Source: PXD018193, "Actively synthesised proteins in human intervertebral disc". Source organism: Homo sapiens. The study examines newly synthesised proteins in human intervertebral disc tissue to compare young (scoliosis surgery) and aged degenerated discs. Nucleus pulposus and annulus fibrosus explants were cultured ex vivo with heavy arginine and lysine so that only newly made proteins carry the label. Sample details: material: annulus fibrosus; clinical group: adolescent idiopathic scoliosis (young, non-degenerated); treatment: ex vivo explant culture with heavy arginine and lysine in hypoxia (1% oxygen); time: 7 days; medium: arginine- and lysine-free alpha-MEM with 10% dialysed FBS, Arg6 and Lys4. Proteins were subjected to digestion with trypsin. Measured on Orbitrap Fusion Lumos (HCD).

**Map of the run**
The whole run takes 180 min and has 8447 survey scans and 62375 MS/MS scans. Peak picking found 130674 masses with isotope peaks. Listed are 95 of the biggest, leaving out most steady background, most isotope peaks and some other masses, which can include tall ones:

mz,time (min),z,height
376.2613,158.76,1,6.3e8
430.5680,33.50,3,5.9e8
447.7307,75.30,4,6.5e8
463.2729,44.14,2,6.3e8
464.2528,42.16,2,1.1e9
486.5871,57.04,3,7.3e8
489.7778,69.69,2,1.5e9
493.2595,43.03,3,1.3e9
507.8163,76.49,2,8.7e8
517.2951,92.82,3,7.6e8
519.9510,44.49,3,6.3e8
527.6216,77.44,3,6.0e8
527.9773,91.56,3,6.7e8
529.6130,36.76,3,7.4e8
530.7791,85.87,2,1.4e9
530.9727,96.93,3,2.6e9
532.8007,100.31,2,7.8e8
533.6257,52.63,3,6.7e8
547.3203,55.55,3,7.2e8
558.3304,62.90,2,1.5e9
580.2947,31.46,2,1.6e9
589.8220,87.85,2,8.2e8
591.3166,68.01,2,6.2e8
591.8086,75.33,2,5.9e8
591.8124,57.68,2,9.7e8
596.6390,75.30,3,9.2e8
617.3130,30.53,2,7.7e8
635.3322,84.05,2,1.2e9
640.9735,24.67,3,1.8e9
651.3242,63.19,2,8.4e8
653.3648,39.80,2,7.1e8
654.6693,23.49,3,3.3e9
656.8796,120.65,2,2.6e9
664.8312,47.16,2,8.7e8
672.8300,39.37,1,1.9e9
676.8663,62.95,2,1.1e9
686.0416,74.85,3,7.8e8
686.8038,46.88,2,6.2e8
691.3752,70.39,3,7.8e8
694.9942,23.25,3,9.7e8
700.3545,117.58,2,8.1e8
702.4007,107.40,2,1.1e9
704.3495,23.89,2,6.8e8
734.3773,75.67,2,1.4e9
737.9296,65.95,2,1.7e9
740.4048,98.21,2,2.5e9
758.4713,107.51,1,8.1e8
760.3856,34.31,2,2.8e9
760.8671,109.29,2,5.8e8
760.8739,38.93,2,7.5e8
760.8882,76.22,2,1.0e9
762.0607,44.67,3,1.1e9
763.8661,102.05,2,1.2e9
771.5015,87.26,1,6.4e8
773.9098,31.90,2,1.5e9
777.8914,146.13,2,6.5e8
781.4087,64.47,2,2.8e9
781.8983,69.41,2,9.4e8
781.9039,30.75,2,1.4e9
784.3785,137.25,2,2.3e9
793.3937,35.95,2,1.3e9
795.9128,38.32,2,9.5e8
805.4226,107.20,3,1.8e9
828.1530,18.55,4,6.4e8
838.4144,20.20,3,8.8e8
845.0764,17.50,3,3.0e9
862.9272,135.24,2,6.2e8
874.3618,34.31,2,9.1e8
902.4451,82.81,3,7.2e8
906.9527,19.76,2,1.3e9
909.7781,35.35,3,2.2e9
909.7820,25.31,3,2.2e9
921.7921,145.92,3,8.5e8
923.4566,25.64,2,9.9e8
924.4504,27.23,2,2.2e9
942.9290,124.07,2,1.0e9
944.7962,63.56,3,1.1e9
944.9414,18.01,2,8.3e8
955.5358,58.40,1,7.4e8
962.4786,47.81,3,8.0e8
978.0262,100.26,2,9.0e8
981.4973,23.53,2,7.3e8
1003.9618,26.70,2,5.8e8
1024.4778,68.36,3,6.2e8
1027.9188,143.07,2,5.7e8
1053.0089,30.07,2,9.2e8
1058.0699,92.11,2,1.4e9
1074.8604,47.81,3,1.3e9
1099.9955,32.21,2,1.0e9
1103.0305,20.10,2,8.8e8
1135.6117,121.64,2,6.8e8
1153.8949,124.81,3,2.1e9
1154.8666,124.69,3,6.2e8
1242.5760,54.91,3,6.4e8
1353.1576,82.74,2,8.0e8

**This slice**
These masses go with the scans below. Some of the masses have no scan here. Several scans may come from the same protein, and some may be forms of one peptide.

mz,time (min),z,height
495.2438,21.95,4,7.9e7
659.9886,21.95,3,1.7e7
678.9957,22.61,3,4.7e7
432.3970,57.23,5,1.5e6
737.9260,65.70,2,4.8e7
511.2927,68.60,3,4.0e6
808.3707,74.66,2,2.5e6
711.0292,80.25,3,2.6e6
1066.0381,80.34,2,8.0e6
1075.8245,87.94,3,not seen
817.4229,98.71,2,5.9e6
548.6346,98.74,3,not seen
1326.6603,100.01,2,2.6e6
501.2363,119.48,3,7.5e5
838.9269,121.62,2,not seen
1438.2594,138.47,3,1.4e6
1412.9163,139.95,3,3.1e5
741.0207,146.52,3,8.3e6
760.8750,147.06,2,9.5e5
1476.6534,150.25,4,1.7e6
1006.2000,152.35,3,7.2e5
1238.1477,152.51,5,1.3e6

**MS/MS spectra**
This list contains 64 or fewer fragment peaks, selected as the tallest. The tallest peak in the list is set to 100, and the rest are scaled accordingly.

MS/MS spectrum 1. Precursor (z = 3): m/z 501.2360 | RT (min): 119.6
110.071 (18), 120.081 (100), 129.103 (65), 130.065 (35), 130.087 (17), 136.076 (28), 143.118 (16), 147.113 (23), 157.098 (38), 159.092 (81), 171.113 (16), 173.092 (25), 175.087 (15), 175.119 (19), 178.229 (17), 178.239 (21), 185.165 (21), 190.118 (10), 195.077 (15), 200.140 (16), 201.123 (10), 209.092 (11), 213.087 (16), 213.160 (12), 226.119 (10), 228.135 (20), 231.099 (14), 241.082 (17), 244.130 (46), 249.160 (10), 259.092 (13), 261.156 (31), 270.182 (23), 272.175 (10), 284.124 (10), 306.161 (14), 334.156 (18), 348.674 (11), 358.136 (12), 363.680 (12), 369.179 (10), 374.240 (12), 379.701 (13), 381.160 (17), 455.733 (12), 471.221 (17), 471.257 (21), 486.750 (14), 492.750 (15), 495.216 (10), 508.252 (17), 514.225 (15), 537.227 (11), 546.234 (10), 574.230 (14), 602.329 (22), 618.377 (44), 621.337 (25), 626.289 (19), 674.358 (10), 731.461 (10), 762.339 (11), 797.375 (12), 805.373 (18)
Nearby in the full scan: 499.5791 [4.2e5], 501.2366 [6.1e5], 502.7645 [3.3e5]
Top candidate: EEFWLGLDNLNK + an aluminium ion in place of three protons (+23.958 Da) (site open)
ID confidence: fairly high
Also possible: none in contention
Ions assigned: 120.08 F immonium; 129.10 y1-H2O; 130.09 y1-NH3; 147.11 y1; 159.09 W immonium; 231.10 a2; 241.08 b2-H2O; 244.13 y2-NH3; 259.09 b2; 261.16 y2; 374.24 y3; 455.73 y8++; 471.26 y4-NH3; 574.23 b4-H2O; 797.38 y7

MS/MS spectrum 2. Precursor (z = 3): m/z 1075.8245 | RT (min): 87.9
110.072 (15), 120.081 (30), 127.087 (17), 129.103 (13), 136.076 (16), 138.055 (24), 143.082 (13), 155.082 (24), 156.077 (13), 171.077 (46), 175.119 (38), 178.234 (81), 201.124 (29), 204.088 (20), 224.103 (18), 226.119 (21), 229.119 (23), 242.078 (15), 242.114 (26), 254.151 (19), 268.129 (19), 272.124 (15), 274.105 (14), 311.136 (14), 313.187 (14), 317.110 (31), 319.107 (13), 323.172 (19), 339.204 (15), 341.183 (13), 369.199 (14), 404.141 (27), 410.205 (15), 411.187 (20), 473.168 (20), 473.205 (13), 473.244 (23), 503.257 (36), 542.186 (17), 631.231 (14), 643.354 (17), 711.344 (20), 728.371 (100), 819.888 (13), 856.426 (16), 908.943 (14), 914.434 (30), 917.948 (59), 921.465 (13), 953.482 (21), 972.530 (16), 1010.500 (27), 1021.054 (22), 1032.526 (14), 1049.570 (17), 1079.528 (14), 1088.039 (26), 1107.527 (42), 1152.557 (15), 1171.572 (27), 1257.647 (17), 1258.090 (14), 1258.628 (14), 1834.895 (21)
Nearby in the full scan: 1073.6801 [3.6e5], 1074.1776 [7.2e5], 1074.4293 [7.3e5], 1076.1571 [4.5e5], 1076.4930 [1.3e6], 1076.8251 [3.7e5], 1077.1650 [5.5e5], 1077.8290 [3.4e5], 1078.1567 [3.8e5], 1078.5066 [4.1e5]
Top candidate: unknown

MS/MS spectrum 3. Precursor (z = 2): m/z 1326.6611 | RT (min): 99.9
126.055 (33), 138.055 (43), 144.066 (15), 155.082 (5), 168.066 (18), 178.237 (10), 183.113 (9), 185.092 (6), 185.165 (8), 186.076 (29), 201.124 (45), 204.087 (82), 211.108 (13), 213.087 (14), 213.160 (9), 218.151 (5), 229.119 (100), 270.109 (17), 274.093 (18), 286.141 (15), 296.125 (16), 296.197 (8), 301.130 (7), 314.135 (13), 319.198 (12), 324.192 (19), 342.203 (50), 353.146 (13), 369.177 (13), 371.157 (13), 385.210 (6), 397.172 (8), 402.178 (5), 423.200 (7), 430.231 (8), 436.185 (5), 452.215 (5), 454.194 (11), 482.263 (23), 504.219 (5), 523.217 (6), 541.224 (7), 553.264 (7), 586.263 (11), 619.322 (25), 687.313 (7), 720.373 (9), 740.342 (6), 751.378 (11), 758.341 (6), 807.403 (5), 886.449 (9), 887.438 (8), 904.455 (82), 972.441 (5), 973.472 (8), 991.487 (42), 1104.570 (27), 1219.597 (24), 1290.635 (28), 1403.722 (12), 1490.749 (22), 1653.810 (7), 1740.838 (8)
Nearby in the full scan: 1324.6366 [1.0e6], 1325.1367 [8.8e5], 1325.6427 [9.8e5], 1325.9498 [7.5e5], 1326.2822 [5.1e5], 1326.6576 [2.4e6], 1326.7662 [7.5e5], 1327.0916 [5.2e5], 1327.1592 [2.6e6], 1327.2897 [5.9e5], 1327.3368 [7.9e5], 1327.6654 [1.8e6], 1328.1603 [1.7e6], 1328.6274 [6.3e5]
Top candidate: EVIVGPDTTSYSLADLSPSTHYTAK
ID confidence: high
Also possible: none in contention
Ions assigned: 155.08 int(GP); 185.09 int(SP); 185.17 int(VI-CO); 201.12 a2; 211.11 b2-H2O; 213.09 int(PD); 213.16 int(VI); 218.15 y2; 229.12 b2; 270.11 int(GPD); 286.14 int(PST); 296.13 int(PDT-H2O); 301.13 int(HY); 314.14 int(PDT); 319.20 y3; 324.19 b3-H2O; 342.20 b3; 369.18 int(VGPD); 371.16 int(GPDT); 385.21 int(LSPS); 402.18 int(THY); 423.20 int(PSTH); 482.26 y4; 586.26 int(PSTHY); 619.32 y5; 687.31 int(PSTHYT); 720.37 y6; 807.40 y7; 886.45 y8-H2O; 904.46 y8; 973.47 y9-H2O; 991.49 y9; 1104.57 y10; 1219.60 y11; 1290.64 y12; 1403.72 y13; 1490.75 y14; 1653.81 y15; 1740.84 y16

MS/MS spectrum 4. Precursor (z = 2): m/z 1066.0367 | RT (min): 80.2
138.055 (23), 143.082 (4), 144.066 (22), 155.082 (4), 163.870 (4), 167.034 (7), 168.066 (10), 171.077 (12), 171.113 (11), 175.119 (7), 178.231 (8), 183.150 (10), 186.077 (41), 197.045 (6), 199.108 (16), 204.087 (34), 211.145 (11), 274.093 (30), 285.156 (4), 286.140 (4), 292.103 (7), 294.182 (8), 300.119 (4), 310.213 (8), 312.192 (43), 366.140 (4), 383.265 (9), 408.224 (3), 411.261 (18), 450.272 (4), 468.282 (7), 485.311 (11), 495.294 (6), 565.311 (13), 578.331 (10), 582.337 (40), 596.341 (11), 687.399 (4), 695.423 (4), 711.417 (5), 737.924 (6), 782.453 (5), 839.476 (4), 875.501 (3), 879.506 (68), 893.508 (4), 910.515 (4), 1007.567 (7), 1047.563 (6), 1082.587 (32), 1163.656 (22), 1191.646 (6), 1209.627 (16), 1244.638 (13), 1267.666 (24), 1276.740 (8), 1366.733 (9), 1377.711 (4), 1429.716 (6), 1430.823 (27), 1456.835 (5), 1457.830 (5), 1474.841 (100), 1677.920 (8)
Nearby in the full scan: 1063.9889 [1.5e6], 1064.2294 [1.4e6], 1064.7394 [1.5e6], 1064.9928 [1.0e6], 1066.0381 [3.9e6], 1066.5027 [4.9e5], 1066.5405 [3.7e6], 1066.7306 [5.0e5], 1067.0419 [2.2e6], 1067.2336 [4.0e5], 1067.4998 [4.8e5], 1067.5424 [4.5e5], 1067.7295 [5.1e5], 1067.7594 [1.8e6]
Top candidate: TPIVGQPSIPGGPVR with O-linked sugar of composition HexNAc1Hex1NeuAc1 (+656.228 Da); the site is not settled
ID confidence: fairly high
Also possible: none in contention
Ions assigned: 138.06 ox HexNAc fragment; 144.07 ox HexNAc fragment; 155.08 int(PG); 168.07 ox HexNAc-2H2O; 171.11 a2; 175.12 y1; 183.15 int(PI-CO); 186.08 ox HexNAc-H2O; 199.11 b2; 204.09 ox HexNAc; 211.15 int(PI); 274.09 ox NeuAc-H2O; 285.16 int(VGQ); 292.10 ox NeuAc; 294.18 b3-H2O; 310.21 int(PIV); 312.19 b3; 366.14 ox HexHexNAc; 383.27 a4; 408.22 int(PGGPV); 411.26 b4; 450.27 b5-H2O; 468.28 b5; 495.29 int(PIVGQ); 565.31 y6-NH3; 578.33 b6-H2O; 582.34 y6; 596.34 b6; 687.40 y14++; 695.42 y7; 737.92 Y0++; 782.45 y8; 875.50 b9-H2O; 879.51 y9; 893.51 b9; 1007.57 y10; 1163.66 y12; 1276.74 y13; 1474.84 Y0; 1677.92 Y1

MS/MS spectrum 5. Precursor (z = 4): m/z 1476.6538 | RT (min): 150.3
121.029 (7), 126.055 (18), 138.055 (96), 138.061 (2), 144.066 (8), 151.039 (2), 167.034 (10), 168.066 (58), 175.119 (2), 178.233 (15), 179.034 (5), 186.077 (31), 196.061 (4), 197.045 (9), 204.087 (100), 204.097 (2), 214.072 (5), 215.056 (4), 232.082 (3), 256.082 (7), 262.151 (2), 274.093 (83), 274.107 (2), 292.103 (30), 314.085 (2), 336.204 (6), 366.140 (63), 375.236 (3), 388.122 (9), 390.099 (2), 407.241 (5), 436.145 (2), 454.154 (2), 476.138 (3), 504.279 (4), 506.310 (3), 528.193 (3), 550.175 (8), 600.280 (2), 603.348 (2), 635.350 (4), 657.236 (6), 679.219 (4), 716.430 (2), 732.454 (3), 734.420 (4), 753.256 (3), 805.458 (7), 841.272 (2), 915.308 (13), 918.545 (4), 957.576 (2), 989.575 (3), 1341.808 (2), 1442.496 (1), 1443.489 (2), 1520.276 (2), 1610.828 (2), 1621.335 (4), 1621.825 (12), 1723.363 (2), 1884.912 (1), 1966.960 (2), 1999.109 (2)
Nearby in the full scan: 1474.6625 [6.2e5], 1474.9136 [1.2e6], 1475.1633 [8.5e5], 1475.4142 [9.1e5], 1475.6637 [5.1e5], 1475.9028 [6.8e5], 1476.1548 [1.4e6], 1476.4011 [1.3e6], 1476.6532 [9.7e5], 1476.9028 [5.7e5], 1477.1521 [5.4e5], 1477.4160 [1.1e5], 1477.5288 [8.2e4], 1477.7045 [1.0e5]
Top candidate: not identified

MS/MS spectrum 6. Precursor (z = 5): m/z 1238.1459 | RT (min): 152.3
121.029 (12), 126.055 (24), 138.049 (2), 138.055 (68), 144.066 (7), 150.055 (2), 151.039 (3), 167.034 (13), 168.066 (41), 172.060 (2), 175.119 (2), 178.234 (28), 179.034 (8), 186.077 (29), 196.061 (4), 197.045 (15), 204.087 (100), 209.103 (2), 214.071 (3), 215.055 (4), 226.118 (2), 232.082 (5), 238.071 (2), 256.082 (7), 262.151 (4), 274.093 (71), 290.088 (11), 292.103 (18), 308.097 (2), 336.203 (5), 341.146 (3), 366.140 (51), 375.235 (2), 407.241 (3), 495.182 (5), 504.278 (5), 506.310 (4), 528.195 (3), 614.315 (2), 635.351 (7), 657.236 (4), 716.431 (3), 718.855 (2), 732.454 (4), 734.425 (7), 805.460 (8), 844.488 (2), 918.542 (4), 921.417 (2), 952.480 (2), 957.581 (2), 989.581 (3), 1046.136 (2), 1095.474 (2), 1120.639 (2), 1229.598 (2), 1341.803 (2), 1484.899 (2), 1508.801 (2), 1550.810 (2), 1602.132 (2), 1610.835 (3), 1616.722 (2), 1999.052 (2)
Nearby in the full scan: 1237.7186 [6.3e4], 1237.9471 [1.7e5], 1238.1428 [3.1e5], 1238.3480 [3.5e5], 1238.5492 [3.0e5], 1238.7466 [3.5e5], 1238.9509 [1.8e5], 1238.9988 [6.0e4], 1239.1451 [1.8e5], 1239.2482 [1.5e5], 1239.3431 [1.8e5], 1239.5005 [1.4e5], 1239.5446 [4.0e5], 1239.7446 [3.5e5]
Top candidate: unidentified

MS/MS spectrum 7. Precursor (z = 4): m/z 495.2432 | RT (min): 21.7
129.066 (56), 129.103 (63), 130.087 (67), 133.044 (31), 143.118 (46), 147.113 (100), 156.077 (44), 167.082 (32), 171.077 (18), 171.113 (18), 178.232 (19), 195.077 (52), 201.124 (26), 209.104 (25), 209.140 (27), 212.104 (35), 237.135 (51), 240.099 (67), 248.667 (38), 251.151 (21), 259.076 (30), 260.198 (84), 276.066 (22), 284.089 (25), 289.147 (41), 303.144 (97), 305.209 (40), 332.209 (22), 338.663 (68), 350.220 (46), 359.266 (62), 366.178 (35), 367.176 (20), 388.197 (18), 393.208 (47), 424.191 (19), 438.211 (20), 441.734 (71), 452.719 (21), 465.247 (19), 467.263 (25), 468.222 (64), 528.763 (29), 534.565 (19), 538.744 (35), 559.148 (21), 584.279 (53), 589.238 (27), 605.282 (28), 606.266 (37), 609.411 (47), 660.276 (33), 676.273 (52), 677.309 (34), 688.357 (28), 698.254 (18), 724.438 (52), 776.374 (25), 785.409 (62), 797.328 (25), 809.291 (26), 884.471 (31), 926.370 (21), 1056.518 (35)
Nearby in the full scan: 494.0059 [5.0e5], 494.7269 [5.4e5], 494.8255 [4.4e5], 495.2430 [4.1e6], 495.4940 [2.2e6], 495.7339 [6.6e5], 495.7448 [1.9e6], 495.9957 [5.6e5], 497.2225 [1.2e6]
Top candidate: QQTQHAVEGDC(cam)DIHVLK
ID confidence: high
Also possible: none in contention
Ions assigned: 129.10 y1-H2O; 130.09 y1-NH3; 133.04 C(cam) immonium; 143.12 int(AV-CO); 147.11 y1; 171.11 int(AV); 209.10 int(HA); 209.14 int(HV-CO); 237.14 int(HV); 240.10 b2-NH3; 248.67 y4++; 251.15 int(IH); 260.20 y2; 276.07 int(DC(cam)); 303.14 b5-H2O++; 305.21 y5++; 338.66 b6-H2O++; 350.22 int(IHV); 359.27 y3; 366.18 int(DIH); 367.18 int(TQH); 388.20 b7-H2O++; 438.21 int(TQHA); 452.72 b8-H2O++; 465.25 int(DIHV); 468.22 b4-H2O; 528.76 y9++; 538.74 b10-H2O++; 584.28 y10-H2O++; 605.28 b5-H2O; 606.27 b5-NH3; 609.41 y5; 676.27 b12-H2O++; 677.31 b6-NH3; 724.44 y6; 776.37 b7-NH3; 884.47 y7; 1056.52 y9

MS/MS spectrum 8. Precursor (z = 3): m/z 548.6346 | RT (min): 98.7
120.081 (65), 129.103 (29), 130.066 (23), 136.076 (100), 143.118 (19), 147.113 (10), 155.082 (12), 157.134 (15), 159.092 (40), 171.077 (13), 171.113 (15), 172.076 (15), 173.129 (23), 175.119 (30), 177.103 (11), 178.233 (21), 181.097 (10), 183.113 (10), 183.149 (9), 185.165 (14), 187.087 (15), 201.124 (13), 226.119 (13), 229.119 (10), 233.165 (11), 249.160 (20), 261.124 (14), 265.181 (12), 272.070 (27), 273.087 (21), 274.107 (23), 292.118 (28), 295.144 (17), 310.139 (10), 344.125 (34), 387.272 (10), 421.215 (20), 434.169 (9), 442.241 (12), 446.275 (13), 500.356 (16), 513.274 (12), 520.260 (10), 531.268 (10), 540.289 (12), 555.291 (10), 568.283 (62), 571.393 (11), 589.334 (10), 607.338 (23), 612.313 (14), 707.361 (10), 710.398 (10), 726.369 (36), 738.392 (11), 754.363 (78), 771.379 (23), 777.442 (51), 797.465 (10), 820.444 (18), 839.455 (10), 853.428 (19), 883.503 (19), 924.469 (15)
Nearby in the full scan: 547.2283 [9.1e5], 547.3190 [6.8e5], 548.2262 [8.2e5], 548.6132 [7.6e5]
Top candidate: R(+6)EEFWLGLDNLNK(+4)
ID confidence: high
Also possible: none in contention
Ions assigned: 120.08 F immonium; 159.09 W immonium; 265.18 y2; 421.22 b3; 540.29 a4; 568.28 b4; 607.34 y5; 726.37 a5; 754.36 b5; 777.44 y7; 924.47 b7

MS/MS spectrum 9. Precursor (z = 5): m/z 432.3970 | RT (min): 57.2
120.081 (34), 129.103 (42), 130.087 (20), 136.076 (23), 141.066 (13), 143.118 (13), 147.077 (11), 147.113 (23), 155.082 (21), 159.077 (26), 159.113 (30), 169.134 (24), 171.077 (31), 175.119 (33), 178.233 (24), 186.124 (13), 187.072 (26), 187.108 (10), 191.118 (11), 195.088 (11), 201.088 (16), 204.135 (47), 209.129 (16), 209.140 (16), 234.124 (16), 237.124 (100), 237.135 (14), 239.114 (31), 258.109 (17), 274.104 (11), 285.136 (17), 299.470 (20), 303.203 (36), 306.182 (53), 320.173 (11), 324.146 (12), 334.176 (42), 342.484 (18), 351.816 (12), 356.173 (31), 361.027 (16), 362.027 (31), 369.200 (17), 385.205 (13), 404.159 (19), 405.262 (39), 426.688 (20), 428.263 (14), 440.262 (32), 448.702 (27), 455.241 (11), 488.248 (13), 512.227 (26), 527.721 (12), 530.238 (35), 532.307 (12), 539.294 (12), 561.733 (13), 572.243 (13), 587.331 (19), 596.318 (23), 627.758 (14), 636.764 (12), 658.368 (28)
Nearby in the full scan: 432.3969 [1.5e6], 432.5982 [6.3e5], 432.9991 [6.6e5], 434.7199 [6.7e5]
Top candidate: HTFSGVASVESSSGEAFHVGK and a calcium ion in place of two protons (+37.947 Da), position not fixed by the fragments
ID confidence: low
Also possible: none in contention
Ions assigned: 120.08 F immonium; 129.10 y1-H2O; 130.09 y1-NH3; 147.11 y1; 186.12 y2-H2O; 187.11 y2-NH3; 204.14 y2; 239.11 b2; 258.11 int(GEA); 274.10 int(SGE); 303.20 y3; 356.17 int(AFH); 385.21 y7-H2O++; 440.26 y4; 455.24 int(AFHV); 512.23 b5-H2O; 530.24 b5; 561.73 b11-H2O++; 587.33 y5; 627.76 y12-H2O++; 636.76 y12++; 658.37 y6

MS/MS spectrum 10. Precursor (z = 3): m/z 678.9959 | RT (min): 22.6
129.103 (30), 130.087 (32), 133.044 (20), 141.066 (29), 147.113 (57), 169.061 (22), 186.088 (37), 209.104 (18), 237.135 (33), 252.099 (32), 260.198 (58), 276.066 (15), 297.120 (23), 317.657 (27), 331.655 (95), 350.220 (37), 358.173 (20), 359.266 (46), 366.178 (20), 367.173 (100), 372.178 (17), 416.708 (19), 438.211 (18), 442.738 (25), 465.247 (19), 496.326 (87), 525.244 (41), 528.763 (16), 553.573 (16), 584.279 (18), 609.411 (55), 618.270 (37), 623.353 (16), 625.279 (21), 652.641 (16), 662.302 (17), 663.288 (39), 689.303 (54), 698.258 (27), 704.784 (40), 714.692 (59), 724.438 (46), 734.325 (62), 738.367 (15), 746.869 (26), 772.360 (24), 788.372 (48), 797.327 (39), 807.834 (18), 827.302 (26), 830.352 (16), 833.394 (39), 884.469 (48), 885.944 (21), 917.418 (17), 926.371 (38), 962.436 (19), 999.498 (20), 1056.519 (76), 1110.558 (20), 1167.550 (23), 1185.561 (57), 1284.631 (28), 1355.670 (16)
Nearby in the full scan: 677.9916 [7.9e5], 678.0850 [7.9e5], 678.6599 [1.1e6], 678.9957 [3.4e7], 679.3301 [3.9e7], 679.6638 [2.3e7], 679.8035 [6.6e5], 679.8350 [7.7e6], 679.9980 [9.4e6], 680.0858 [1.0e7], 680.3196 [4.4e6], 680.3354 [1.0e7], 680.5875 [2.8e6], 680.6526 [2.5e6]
Top candidate: (cam)-QQTQHAVEGDC(cam)DIHVLK
ID confidence: very low
Also possible: none in contention
Ions assigned: 129.10 y1-H2O; 130.09 y1-NH3; 133.04 C(cam) immonium; 147.11 y1; 186.09 b1; 209.10 int(HA); 237.14 int(HV); 260.20 y2; 276.07 int(DC(cam)); 297.12 b2-NH3; 331.66 b5-H2O++; 350.22 int(IHV); 358.17 int(QTQ); 359.27 y3; 366.18 int(DIH); 367.17 b6-H2O++; 416.71 b7-H2O++; 438.21 int(TQHA); 442.74 y7++; 465.25 int(DIHV); 496.33 y4; 525.24 b4-H2O; 528.76 y9++; 584.28 y10-H2O++; 609.41 y5; 662.30 b5-H2O; 663.29 b5-NH3; 704.78 b12-H2O++; 724.44 y6; 734.33 b6-NH3; 746.87 y13++; 830.35 b14-NH3++; 833.39 b7-NH3; 884.47 y7; 962.44 b8-NH3; 999.50 y8; 1056.52 y9; 1167.55 y10-H2O; 1185.56 y10; 1284.63 y11; 1355.67 y12

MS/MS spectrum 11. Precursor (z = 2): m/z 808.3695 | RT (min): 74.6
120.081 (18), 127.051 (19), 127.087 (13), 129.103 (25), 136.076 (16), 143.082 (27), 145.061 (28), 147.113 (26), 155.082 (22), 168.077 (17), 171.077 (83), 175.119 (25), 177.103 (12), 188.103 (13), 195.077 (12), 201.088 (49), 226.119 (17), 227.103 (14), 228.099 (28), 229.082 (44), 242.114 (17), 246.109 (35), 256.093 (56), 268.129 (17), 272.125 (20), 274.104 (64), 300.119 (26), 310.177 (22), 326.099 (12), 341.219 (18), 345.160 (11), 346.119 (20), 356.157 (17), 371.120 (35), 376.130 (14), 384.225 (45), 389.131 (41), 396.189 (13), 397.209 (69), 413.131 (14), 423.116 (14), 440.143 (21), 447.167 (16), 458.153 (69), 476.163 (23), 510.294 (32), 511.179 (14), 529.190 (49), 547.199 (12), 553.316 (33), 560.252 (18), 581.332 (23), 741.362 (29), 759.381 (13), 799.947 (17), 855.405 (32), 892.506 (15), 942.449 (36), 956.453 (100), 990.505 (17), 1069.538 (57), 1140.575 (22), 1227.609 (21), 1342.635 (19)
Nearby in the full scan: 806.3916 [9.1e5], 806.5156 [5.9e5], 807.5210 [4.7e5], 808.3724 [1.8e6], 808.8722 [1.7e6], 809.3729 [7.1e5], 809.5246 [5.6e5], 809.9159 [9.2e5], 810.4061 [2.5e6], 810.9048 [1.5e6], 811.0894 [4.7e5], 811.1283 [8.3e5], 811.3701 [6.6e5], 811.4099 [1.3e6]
Top candidate: (cam)-DTDSAITNC(cam)ALSYK
ID confidence: medium
Also possible: none in contention
Ions assigned: 129.10 y1-H2O; 136.08 Y immonium; 145.06 a1; 147.11 y1; 246.11 a2; 256.09 b2-H2O; 274.10 b2; 310.18 y2; 345.16 int(C(cam)AL); 346.12 int(NC(cam)A); 371.12 b3-H2O; 376.13 int(TNC(cam)); 389.13 b3; 397.21 y3; 447.17 int(TNC(cam)A); 458.15 b4-H2O; 476.16 b4; 510.29 y4; 529.19 b5-H2O; 547.20 b5; 581.33 y5; 741.36 y6; 855.41 y7; 956.45 y8; 1069.54 y9; 1140.58 y10; 1227.61 y11; 1342.64 y12

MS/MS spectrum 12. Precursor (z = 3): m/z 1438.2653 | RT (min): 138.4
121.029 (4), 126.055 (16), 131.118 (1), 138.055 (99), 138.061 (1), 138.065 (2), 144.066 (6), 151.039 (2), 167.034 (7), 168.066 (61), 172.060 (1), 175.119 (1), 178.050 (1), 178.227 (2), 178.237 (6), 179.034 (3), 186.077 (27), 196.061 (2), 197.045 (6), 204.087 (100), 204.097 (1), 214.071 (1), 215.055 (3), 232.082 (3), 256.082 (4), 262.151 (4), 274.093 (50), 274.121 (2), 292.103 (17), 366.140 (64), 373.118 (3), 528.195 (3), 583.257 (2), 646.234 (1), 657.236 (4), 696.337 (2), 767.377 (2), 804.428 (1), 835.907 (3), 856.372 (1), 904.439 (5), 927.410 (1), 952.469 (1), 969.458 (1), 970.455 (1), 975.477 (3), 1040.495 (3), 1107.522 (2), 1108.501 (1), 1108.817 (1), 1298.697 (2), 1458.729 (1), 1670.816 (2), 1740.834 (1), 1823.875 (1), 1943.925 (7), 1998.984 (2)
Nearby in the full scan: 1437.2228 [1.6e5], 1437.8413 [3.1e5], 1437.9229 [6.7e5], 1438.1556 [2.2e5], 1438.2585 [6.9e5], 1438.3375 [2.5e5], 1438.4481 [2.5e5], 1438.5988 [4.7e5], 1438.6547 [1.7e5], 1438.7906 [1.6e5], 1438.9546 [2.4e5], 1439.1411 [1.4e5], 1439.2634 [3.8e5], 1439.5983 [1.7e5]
Top candidate: LC(cam)PDC(cam)PLLAPLN(HexNAc5Hex6NeuAc2)DSR isolated at M+2
ID confidence: fairly high
Also possible: none in contention
Ions assigned: 138.06 ox HexNAc fragment; 144.07 ox HexNAc fragment; 168.07 ox HexNAc-2H2O; 175.12 y1; 186.08 ox HexNAc-H2O; 204.09 ox HexNAc; 262.15 y2; 274.09 ox NeuAc-H2O; 274.12 b2; 292.10 ox NeuAc; 366.14 ox HexHexNAc; 373.12 int(C(cam)PD); 528.20 ox Hex2HexNAc; 583.26 int(PDC(cam)PL); 646.23 b5; 657.24 ox HexHexNAcNeuAc; 696.34 int(PDC(cam)PLL); 856.37 b7; 969.46 b8; 970.46 b8 isotope; 1040.50 b9; 1740.83 Y0; 1943.93 Y1

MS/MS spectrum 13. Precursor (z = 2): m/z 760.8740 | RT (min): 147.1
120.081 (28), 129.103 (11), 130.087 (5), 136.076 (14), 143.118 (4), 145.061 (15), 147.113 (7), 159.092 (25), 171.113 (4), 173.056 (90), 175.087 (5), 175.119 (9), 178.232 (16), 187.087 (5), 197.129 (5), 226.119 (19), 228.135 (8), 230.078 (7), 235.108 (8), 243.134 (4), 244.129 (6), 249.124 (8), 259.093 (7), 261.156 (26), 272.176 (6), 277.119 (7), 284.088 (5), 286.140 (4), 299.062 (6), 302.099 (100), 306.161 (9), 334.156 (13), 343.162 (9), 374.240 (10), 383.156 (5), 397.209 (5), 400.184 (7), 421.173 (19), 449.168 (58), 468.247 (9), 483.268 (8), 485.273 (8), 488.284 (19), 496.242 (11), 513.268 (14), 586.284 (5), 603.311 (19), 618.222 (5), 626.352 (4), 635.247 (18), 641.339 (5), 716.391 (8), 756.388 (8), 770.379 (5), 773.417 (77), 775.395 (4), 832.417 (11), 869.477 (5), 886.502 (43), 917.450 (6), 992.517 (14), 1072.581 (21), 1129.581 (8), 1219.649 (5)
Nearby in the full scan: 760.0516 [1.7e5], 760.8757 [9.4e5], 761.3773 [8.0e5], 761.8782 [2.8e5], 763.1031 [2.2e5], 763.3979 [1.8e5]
Relative to scan 1, this peptide measures about 19.05 Da heavier. The peaks in common include scan 1's y1, y2 and y3.
Top candidate: (carb)-EEFWLGLDNLNK
ID confidence: fairly high
Also possible: none in contention
Ions assigned: 120.08 F immonium; 129.10 y1-H2O; 130.09 y1-NH3; 143.12 int(LG-CO); 145.06 a1; 147.11 y1; 159.09 W immonium; 171.11 int(LG); 173.06 b1; 228.14 int(NL); 230.08 int(DN); 244.13 y2-NH3; 249.12 int(EF-CO); 261.16 y2; 277.12 int(EF); 284.09 b2-H2O; 286.14 int(GLD); 302.10 b2; 306.16 int(FW-CO); 334.16 int(FW); 343.16 int(LDN); 374.24 y3; 400.18 int(GLDN); 421.17 a3; 449.17 b3; 488.28 y4; 586.28 y5-NH3; 603.31 y5; 635.25 b4; 716.39 y6; 756.39 y7-NH3; 773.42 y7; 869.48 y8-NH3; 886.50 y8; 1072.58 y9; 1219.65 y10

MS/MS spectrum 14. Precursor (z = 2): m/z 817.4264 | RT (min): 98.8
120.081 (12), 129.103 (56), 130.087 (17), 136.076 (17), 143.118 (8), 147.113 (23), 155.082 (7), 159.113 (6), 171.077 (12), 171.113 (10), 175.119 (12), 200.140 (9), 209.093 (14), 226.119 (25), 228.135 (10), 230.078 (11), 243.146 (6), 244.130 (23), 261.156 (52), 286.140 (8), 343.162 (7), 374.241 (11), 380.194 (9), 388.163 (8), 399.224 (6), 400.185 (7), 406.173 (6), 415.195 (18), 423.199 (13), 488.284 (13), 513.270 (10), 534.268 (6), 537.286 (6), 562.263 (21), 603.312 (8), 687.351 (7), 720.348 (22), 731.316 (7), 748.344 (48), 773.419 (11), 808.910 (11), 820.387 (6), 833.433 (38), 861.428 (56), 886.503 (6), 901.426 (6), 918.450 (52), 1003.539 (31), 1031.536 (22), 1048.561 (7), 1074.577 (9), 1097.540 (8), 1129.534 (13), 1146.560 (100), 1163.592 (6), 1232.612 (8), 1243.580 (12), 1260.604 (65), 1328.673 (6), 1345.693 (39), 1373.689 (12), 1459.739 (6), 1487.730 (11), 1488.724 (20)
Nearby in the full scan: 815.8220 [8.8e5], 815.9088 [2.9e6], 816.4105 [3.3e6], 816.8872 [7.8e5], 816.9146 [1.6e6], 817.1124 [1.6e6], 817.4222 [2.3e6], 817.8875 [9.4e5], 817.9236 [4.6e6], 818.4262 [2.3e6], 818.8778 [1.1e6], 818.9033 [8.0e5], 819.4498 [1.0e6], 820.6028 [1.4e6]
Relative to scan 13, the neutral mass is about 113.10 Da heavier. The peaks in common include scan 13's y1, y2, y3, y4, y5, y7 and y8. Moved by the same mass: scan 13's b2 to 415.20 (b3 here), b3 to 562.26 (b4 here), b4 to 748.34 (b5 here).
Top candidate: REEFWLGLDNLNK
ID confidence: high
Also possible: none in contention
Ions assigned: 120.08 F immonium; 129.10 y1-H2O; 130.09 y1-NH3; 143.12 int(LG-CO); 147.11 y1; 171.11 int(LG); 200.14 int(NL-CO); 228.14 int(NL); 230.08 int(DN); 243.15 y2-H2O; 244.13 y2-NH3; 261.16 y2; 286.14 int(GLD); 343.16 int(LDN); 374.24 y3; 399.22 int(LGLD); 400.19 int(GLDN); 415.20 b3; 488.28 y4; 534.27 a4; 562.26 b4; 603.31 y5; 687.35 b11++; 720.35 a5; 731.32 b5-NH3; 748.34 b5; 773.42 y7; 808.91 parent-NH3++; 833.43 a6; 861.43 b6; 886.50 y8; 901.43 b7-NH3; 918.45 b7; 1003.54 a8; 1031.54 b8; 1129.53 b9-NH3; 1146.56 b9; 1232.61 a10; 1243.58 b10-NH3; 1260.60 b10; 1345.69 a11; 1373.69 b11; 1459.74 y12-H2O; 1487.73 b12; 1488.72 b12 isotope

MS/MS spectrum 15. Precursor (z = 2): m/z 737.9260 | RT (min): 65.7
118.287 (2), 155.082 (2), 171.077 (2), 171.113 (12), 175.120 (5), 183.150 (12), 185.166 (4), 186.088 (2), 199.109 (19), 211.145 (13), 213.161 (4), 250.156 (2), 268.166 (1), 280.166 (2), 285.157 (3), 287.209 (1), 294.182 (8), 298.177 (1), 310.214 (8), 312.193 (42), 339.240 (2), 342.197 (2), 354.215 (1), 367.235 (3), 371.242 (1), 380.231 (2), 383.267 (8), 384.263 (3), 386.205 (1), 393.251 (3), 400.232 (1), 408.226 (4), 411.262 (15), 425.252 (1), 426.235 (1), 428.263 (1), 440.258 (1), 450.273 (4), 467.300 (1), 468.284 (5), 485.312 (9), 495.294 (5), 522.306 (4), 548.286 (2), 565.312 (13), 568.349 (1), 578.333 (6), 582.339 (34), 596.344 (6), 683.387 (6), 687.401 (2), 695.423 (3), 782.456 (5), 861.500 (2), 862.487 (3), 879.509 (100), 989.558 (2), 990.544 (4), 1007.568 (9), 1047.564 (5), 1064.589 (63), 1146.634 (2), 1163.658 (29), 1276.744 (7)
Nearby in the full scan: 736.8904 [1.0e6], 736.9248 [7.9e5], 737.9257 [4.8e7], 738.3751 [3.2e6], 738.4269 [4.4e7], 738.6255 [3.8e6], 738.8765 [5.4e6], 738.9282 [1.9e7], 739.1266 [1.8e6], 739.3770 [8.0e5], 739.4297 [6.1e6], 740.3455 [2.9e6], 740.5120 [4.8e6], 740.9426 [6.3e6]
Top candidate: TPIVGQPSIPGGPVR
ID confidence: high
Also possible: none in contention
Ions assigned: 155.08 int(PG); 171.11 a2; 175.12 y1; 183.15 int(PI-CO); 185.17 int(IV-CO); 186.09 int(GQ); 199.11 b2; 211.15 int(PI); 213.16 int(IV); 268.17 int(IPG); 280.17 int(PSI-H2O); 285.16 int(VGQ); 294.18 b3-H2O; 298.18 int(PSI); 310.21 int(PIV); 312.19 b3; 354.22 y3-NH3; 367.24 int(PIVG); 371.24 y3; 383.27 a4; 393.25 b4-H2O; 408.23 int(PGGPV); 411.26 b4; 426.24 int(QPSI); 428.26 y4; 440.26 y9++; 450.27 b5-H2O; 468.28 b5; 495.29 int(PIVGQ); 565.31 y6-NH3; 568.35 a6; 578.33 b6-H2O; 582.34 y6; 596.34 b6; 687.40 y14++; 695.42 y7; 782.46 y8; 861.50 y9-H2O; 862.49 y9-NH3; 879.51 y9; 989.56 y10-H2O; 1007.57 y10; 1064.59 y11; 1146.63 y12-NH3; 1163.66 y12; 1276.74 y13

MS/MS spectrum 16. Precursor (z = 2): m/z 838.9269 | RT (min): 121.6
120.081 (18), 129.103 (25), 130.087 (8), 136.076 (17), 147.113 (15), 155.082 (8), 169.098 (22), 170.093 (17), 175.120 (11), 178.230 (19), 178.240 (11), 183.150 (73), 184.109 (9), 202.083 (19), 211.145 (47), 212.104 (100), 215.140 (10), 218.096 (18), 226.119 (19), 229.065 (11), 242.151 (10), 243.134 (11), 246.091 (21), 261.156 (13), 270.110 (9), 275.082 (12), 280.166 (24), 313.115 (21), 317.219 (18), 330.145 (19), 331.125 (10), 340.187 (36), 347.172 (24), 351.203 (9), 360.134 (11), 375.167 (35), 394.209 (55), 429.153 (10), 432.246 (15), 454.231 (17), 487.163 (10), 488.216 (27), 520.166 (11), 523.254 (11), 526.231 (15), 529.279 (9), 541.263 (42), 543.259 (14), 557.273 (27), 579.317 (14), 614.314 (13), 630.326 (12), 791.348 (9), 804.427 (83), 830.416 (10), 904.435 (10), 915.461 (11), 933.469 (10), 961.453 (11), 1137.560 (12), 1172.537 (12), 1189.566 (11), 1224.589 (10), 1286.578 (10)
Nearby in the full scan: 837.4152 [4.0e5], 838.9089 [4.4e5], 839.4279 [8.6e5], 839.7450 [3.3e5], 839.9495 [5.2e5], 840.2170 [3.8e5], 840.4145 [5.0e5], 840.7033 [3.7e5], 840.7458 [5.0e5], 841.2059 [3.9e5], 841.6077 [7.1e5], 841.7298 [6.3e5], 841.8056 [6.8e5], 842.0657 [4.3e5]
Top candidate: not identified

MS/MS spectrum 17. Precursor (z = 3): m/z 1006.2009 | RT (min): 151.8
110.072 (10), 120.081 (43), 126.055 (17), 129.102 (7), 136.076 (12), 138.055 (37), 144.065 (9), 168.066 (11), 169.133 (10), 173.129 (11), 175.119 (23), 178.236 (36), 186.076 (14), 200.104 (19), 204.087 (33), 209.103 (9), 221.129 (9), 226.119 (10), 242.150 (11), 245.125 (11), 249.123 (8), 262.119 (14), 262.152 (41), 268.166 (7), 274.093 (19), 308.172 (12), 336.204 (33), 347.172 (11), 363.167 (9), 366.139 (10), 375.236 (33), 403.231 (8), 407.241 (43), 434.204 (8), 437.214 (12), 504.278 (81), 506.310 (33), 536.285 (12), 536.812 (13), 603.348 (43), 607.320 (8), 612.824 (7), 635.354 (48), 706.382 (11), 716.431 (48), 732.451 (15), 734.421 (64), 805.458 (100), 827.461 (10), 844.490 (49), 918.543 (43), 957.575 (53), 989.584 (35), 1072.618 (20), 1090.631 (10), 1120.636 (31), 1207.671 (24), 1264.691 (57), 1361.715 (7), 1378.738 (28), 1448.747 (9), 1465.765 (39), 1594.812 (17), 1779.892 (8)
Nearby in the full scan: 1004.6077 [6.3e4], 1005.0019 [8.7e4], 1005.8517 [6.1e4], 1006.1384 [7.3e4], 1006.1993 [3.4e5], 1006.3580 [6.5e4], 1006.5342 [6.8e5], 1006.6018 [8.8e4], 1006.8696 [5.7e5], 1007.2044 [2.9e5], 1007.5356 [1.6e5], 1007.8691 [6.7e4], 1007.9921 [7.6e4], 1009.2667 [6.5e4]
Top candidate: VVHAVEVALATFNAESNGSYLQLVEISR
ID confidence: high
Also possible: none in contention
Ions assigned: 110.07 H immonium; 120.08 F immonium; 136.08 Y immonium; 175.12 y1; 209.10 int(HA); 221.13 int(TF-CO); 242.15 int(LQ); 245.13 y2-NH3; 249.12 int(TF); 262.12 int(FN); 262.15 y2; 308.17 int(VHA); 336.20 b3; 363.17 int(TFN); 375.24 y3; 403.23 b8++; 407.24 b4; 434.20 int(ATFN); 437.21 int(HAVE); 504.28 y4; 506.31 b5; 536.81 b11-H2O++; 603.35 y5; 635.35 b6; 716.43 y6; 734.42 b7; 805.46 b8; 827.46 y7-NH3; 844.49 y7; 918.54 b9; 957.58 y8; 989.58 b10; 1072.62 b11-H2O; 1090.63 b11; 1120.64 y9; 1207.67 y10; 1264.69 y11; 1361.72 y12-NH3; 1378.74 y12; 1448.75 y13-NH3; 1465.77 y13; 1594.81 y14; 1779.89 y16

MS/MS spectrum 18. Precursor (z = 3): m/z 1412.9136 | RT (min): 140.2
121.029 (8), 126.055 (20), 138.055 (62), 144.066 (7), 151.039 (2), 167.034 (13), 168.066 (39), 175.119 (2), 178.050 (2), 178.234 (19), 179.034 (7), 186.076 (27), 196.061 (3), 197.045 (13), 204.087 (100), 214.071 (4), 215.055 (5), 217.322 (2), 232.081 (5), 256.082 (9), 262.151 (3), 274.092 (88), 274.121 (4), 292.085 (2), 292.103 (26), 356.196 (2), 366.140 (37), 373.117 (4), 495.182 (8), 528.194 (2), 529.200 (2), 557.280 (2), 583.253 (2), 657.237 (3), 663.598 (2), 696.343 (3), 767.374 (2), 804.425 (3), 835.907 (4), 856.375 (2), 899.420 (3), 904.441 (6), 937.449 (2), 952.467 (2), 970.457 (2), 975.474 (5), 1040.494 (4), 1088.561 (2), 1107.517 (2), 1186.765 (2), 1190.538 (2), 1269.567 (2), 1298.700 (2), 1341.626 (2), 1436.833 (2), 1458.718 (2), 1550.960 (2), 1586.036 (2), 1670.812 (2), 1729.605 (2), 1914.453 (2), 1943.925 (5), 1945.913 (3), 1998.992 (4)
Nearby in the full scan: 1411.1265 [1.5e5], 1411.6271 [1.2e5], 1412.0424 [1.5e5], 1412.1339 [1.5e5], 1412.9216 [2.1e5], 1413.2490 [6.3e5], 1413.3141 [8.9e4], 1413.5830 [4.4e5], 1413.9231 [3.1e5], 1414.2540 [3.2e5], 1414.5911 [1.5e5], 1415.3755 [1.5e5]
Top candidate: no reliable match

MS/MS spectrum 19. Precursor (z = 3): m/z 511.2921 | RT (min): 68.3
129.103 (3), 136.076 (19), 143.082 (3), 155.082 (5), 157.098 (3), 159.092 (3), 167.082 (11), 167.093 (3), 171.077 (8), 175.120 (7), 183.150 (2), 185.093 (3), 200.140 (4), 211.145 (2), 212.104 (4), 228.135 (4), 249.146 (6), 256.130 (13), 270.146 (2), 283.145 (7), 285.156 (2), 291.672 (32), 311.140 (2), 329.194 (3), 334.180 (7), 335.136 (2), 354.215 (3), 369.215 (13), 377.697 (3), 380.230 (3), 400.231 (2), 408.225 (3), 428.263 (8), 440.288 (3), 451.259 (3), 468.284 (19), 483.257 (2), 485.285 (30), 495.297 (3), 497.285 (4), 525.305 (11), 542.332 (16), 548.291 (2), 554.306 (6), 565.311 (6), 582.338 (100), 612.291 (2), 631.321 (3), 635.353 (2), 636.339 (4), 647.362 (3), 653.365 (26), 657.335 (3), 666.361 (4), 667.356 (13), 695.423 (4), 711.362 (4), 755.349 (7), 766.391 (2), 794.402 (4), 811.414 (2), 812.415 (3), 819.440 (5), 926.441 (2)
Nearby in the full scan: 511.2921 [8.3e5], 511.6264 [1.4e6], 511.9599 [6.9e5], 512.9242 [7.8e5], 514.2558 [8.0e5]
Against scan 15, this peptide measures about 57.02 Da heavier. Shared peaks include scan 15's y1, y4, y6 and y7. Moved by the same mass: scan 15's b2 to 256.13, b3 to 369.22, b4 to 468.28, b5 to 525.31, b6 to 653.37.
Top candidate: (cam)-TPIVGQPSIPGGPVR
ID confidence: medium
Also possible: none in contention
Ions assigned: 129.10 int(VG-CO); 155.08 int(PG); 157.10 int(VG); 167.08 int(PS-H2O); 175.12 y1; 183.15 int(PI-CO); 185.09 int(PS); 211.15 int(PI); 212.10 int(PGG); 228.14 a2; 256.13 b2; 285.16 int(VGQ); 291.67 y6++; 354.22 y3-NH3; 369.22 b3; 408.23 int(PGGPV); 428.26 y4; 440.29 a4; 468.28 b4; 485.29 y5; 495.30 int(PIVGQ); 525.31 b5; 565.31 y6-NH3; 582.34 y6; 635.35 b6-H2O; 636.34 b6-NH3; 653.37 b6; 695.42 y7; 819.44 b8-H2O

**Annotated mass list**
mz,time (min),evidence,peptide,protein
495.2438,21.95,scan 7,QQTQHAVEGDC(cam)DIHVLK,"AHSG of Bos taurus, a contaminant"
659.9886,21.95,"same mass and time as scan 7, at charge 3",QQTQHAVEGDC(cam)DIHVLK,"AHSG of Bos taurus, a contaminant"
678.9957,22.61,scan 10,(cam)-QQTQHAVEGDC(cam)DIHVLK (only a guess),"AHSG of Bos taurus, a contaminant, if the peptide is right"
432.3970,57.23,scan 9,HTFSGVASVESSSGEAFHVGK with a calcium ion in place of two protons (+37.947 Da) (unlocalised) (only a guess),"AHSG of Bos taurus, a contaminant, if the peptide is right"
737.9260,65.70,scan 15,TPIVGQPSIPGGPVR,"AHSG of Bos taurus, a contaminant"
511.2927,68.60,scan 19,(cam)-TPIVGQPSIPGGPVR (uncertain),"AHSG of Bos taurus, a contaminant, if the peptide is right"
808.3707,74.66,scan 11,(cam)-DTDSAITNC(cam)ALSYK (uncertain),"TNC, if the peptide is right"
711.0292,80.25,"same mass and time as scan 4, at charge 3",TPIVGQPSIPGGPVR + O-linked sugar of composition HexNAc1Hex1NeuAc1 (+656.228 Da) (site open),"AHSG of Bos taurus, a contaminant"
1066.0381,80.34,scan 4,TPIVGQPSIPGGPVR with O-linked sugar of composition HexNAc1Hex1NeuAc1 (+656.228 Da) (unlocalised),"AHSG of Bos taurus, a contaminant"
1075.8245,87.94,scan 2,not assigned,-
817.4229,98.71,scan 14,REEFWLGLDNLNK,TNC
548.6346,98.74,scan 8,R(+6)EEFWLGLDNLNK(+4),TNC
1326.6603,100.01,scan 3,EVIVGPDTTSYSLADLSPSTHYTAK,TNC
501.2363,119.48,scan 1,EEFWLGLDNLNK with an aluminium ion in place of three protons (+23.958 Da) (unlocalised),TNC
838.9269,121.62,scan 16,not assigned,-
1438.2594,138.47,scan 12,LC(cam)PDC(cam)PLLAPLN(HexNAc5Hex6NeuAc2)DSR isolated at M+2,"AHSG of Bos taurus, a contaminant"
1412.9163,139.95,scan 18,not assigned,-
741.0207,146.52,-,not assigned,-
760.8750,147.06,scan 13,(carb)-EEFWLGLDNLNK,TNC
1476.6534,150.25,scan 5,not assigned,-
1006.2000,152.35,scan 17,VVHAVEVALATFNAESNGSYLQLVEISR,"AHSG of Bos taurus, a contaminant"
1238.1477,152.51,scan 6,not assigned,-

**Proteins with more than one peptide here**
- Scans 1, 3, 8, 13 and 14: 3 peptides of Tenascin (TNC, P24821). These scans cover residues 1930-1954 and 2051-2063 of its 2201 residues. Scan 11 may belong here too.
- Scans 4, 7, 12, 15 and 17: 4 peptides of Alpha-2-HS-glycoprotein (AHSG, P12763, Bos taurus), a common contaminant. These scans cover residues 104-120, 145-187 and 334-348 of its 359 residues. Scans 9, 10 and 19 may belong here too.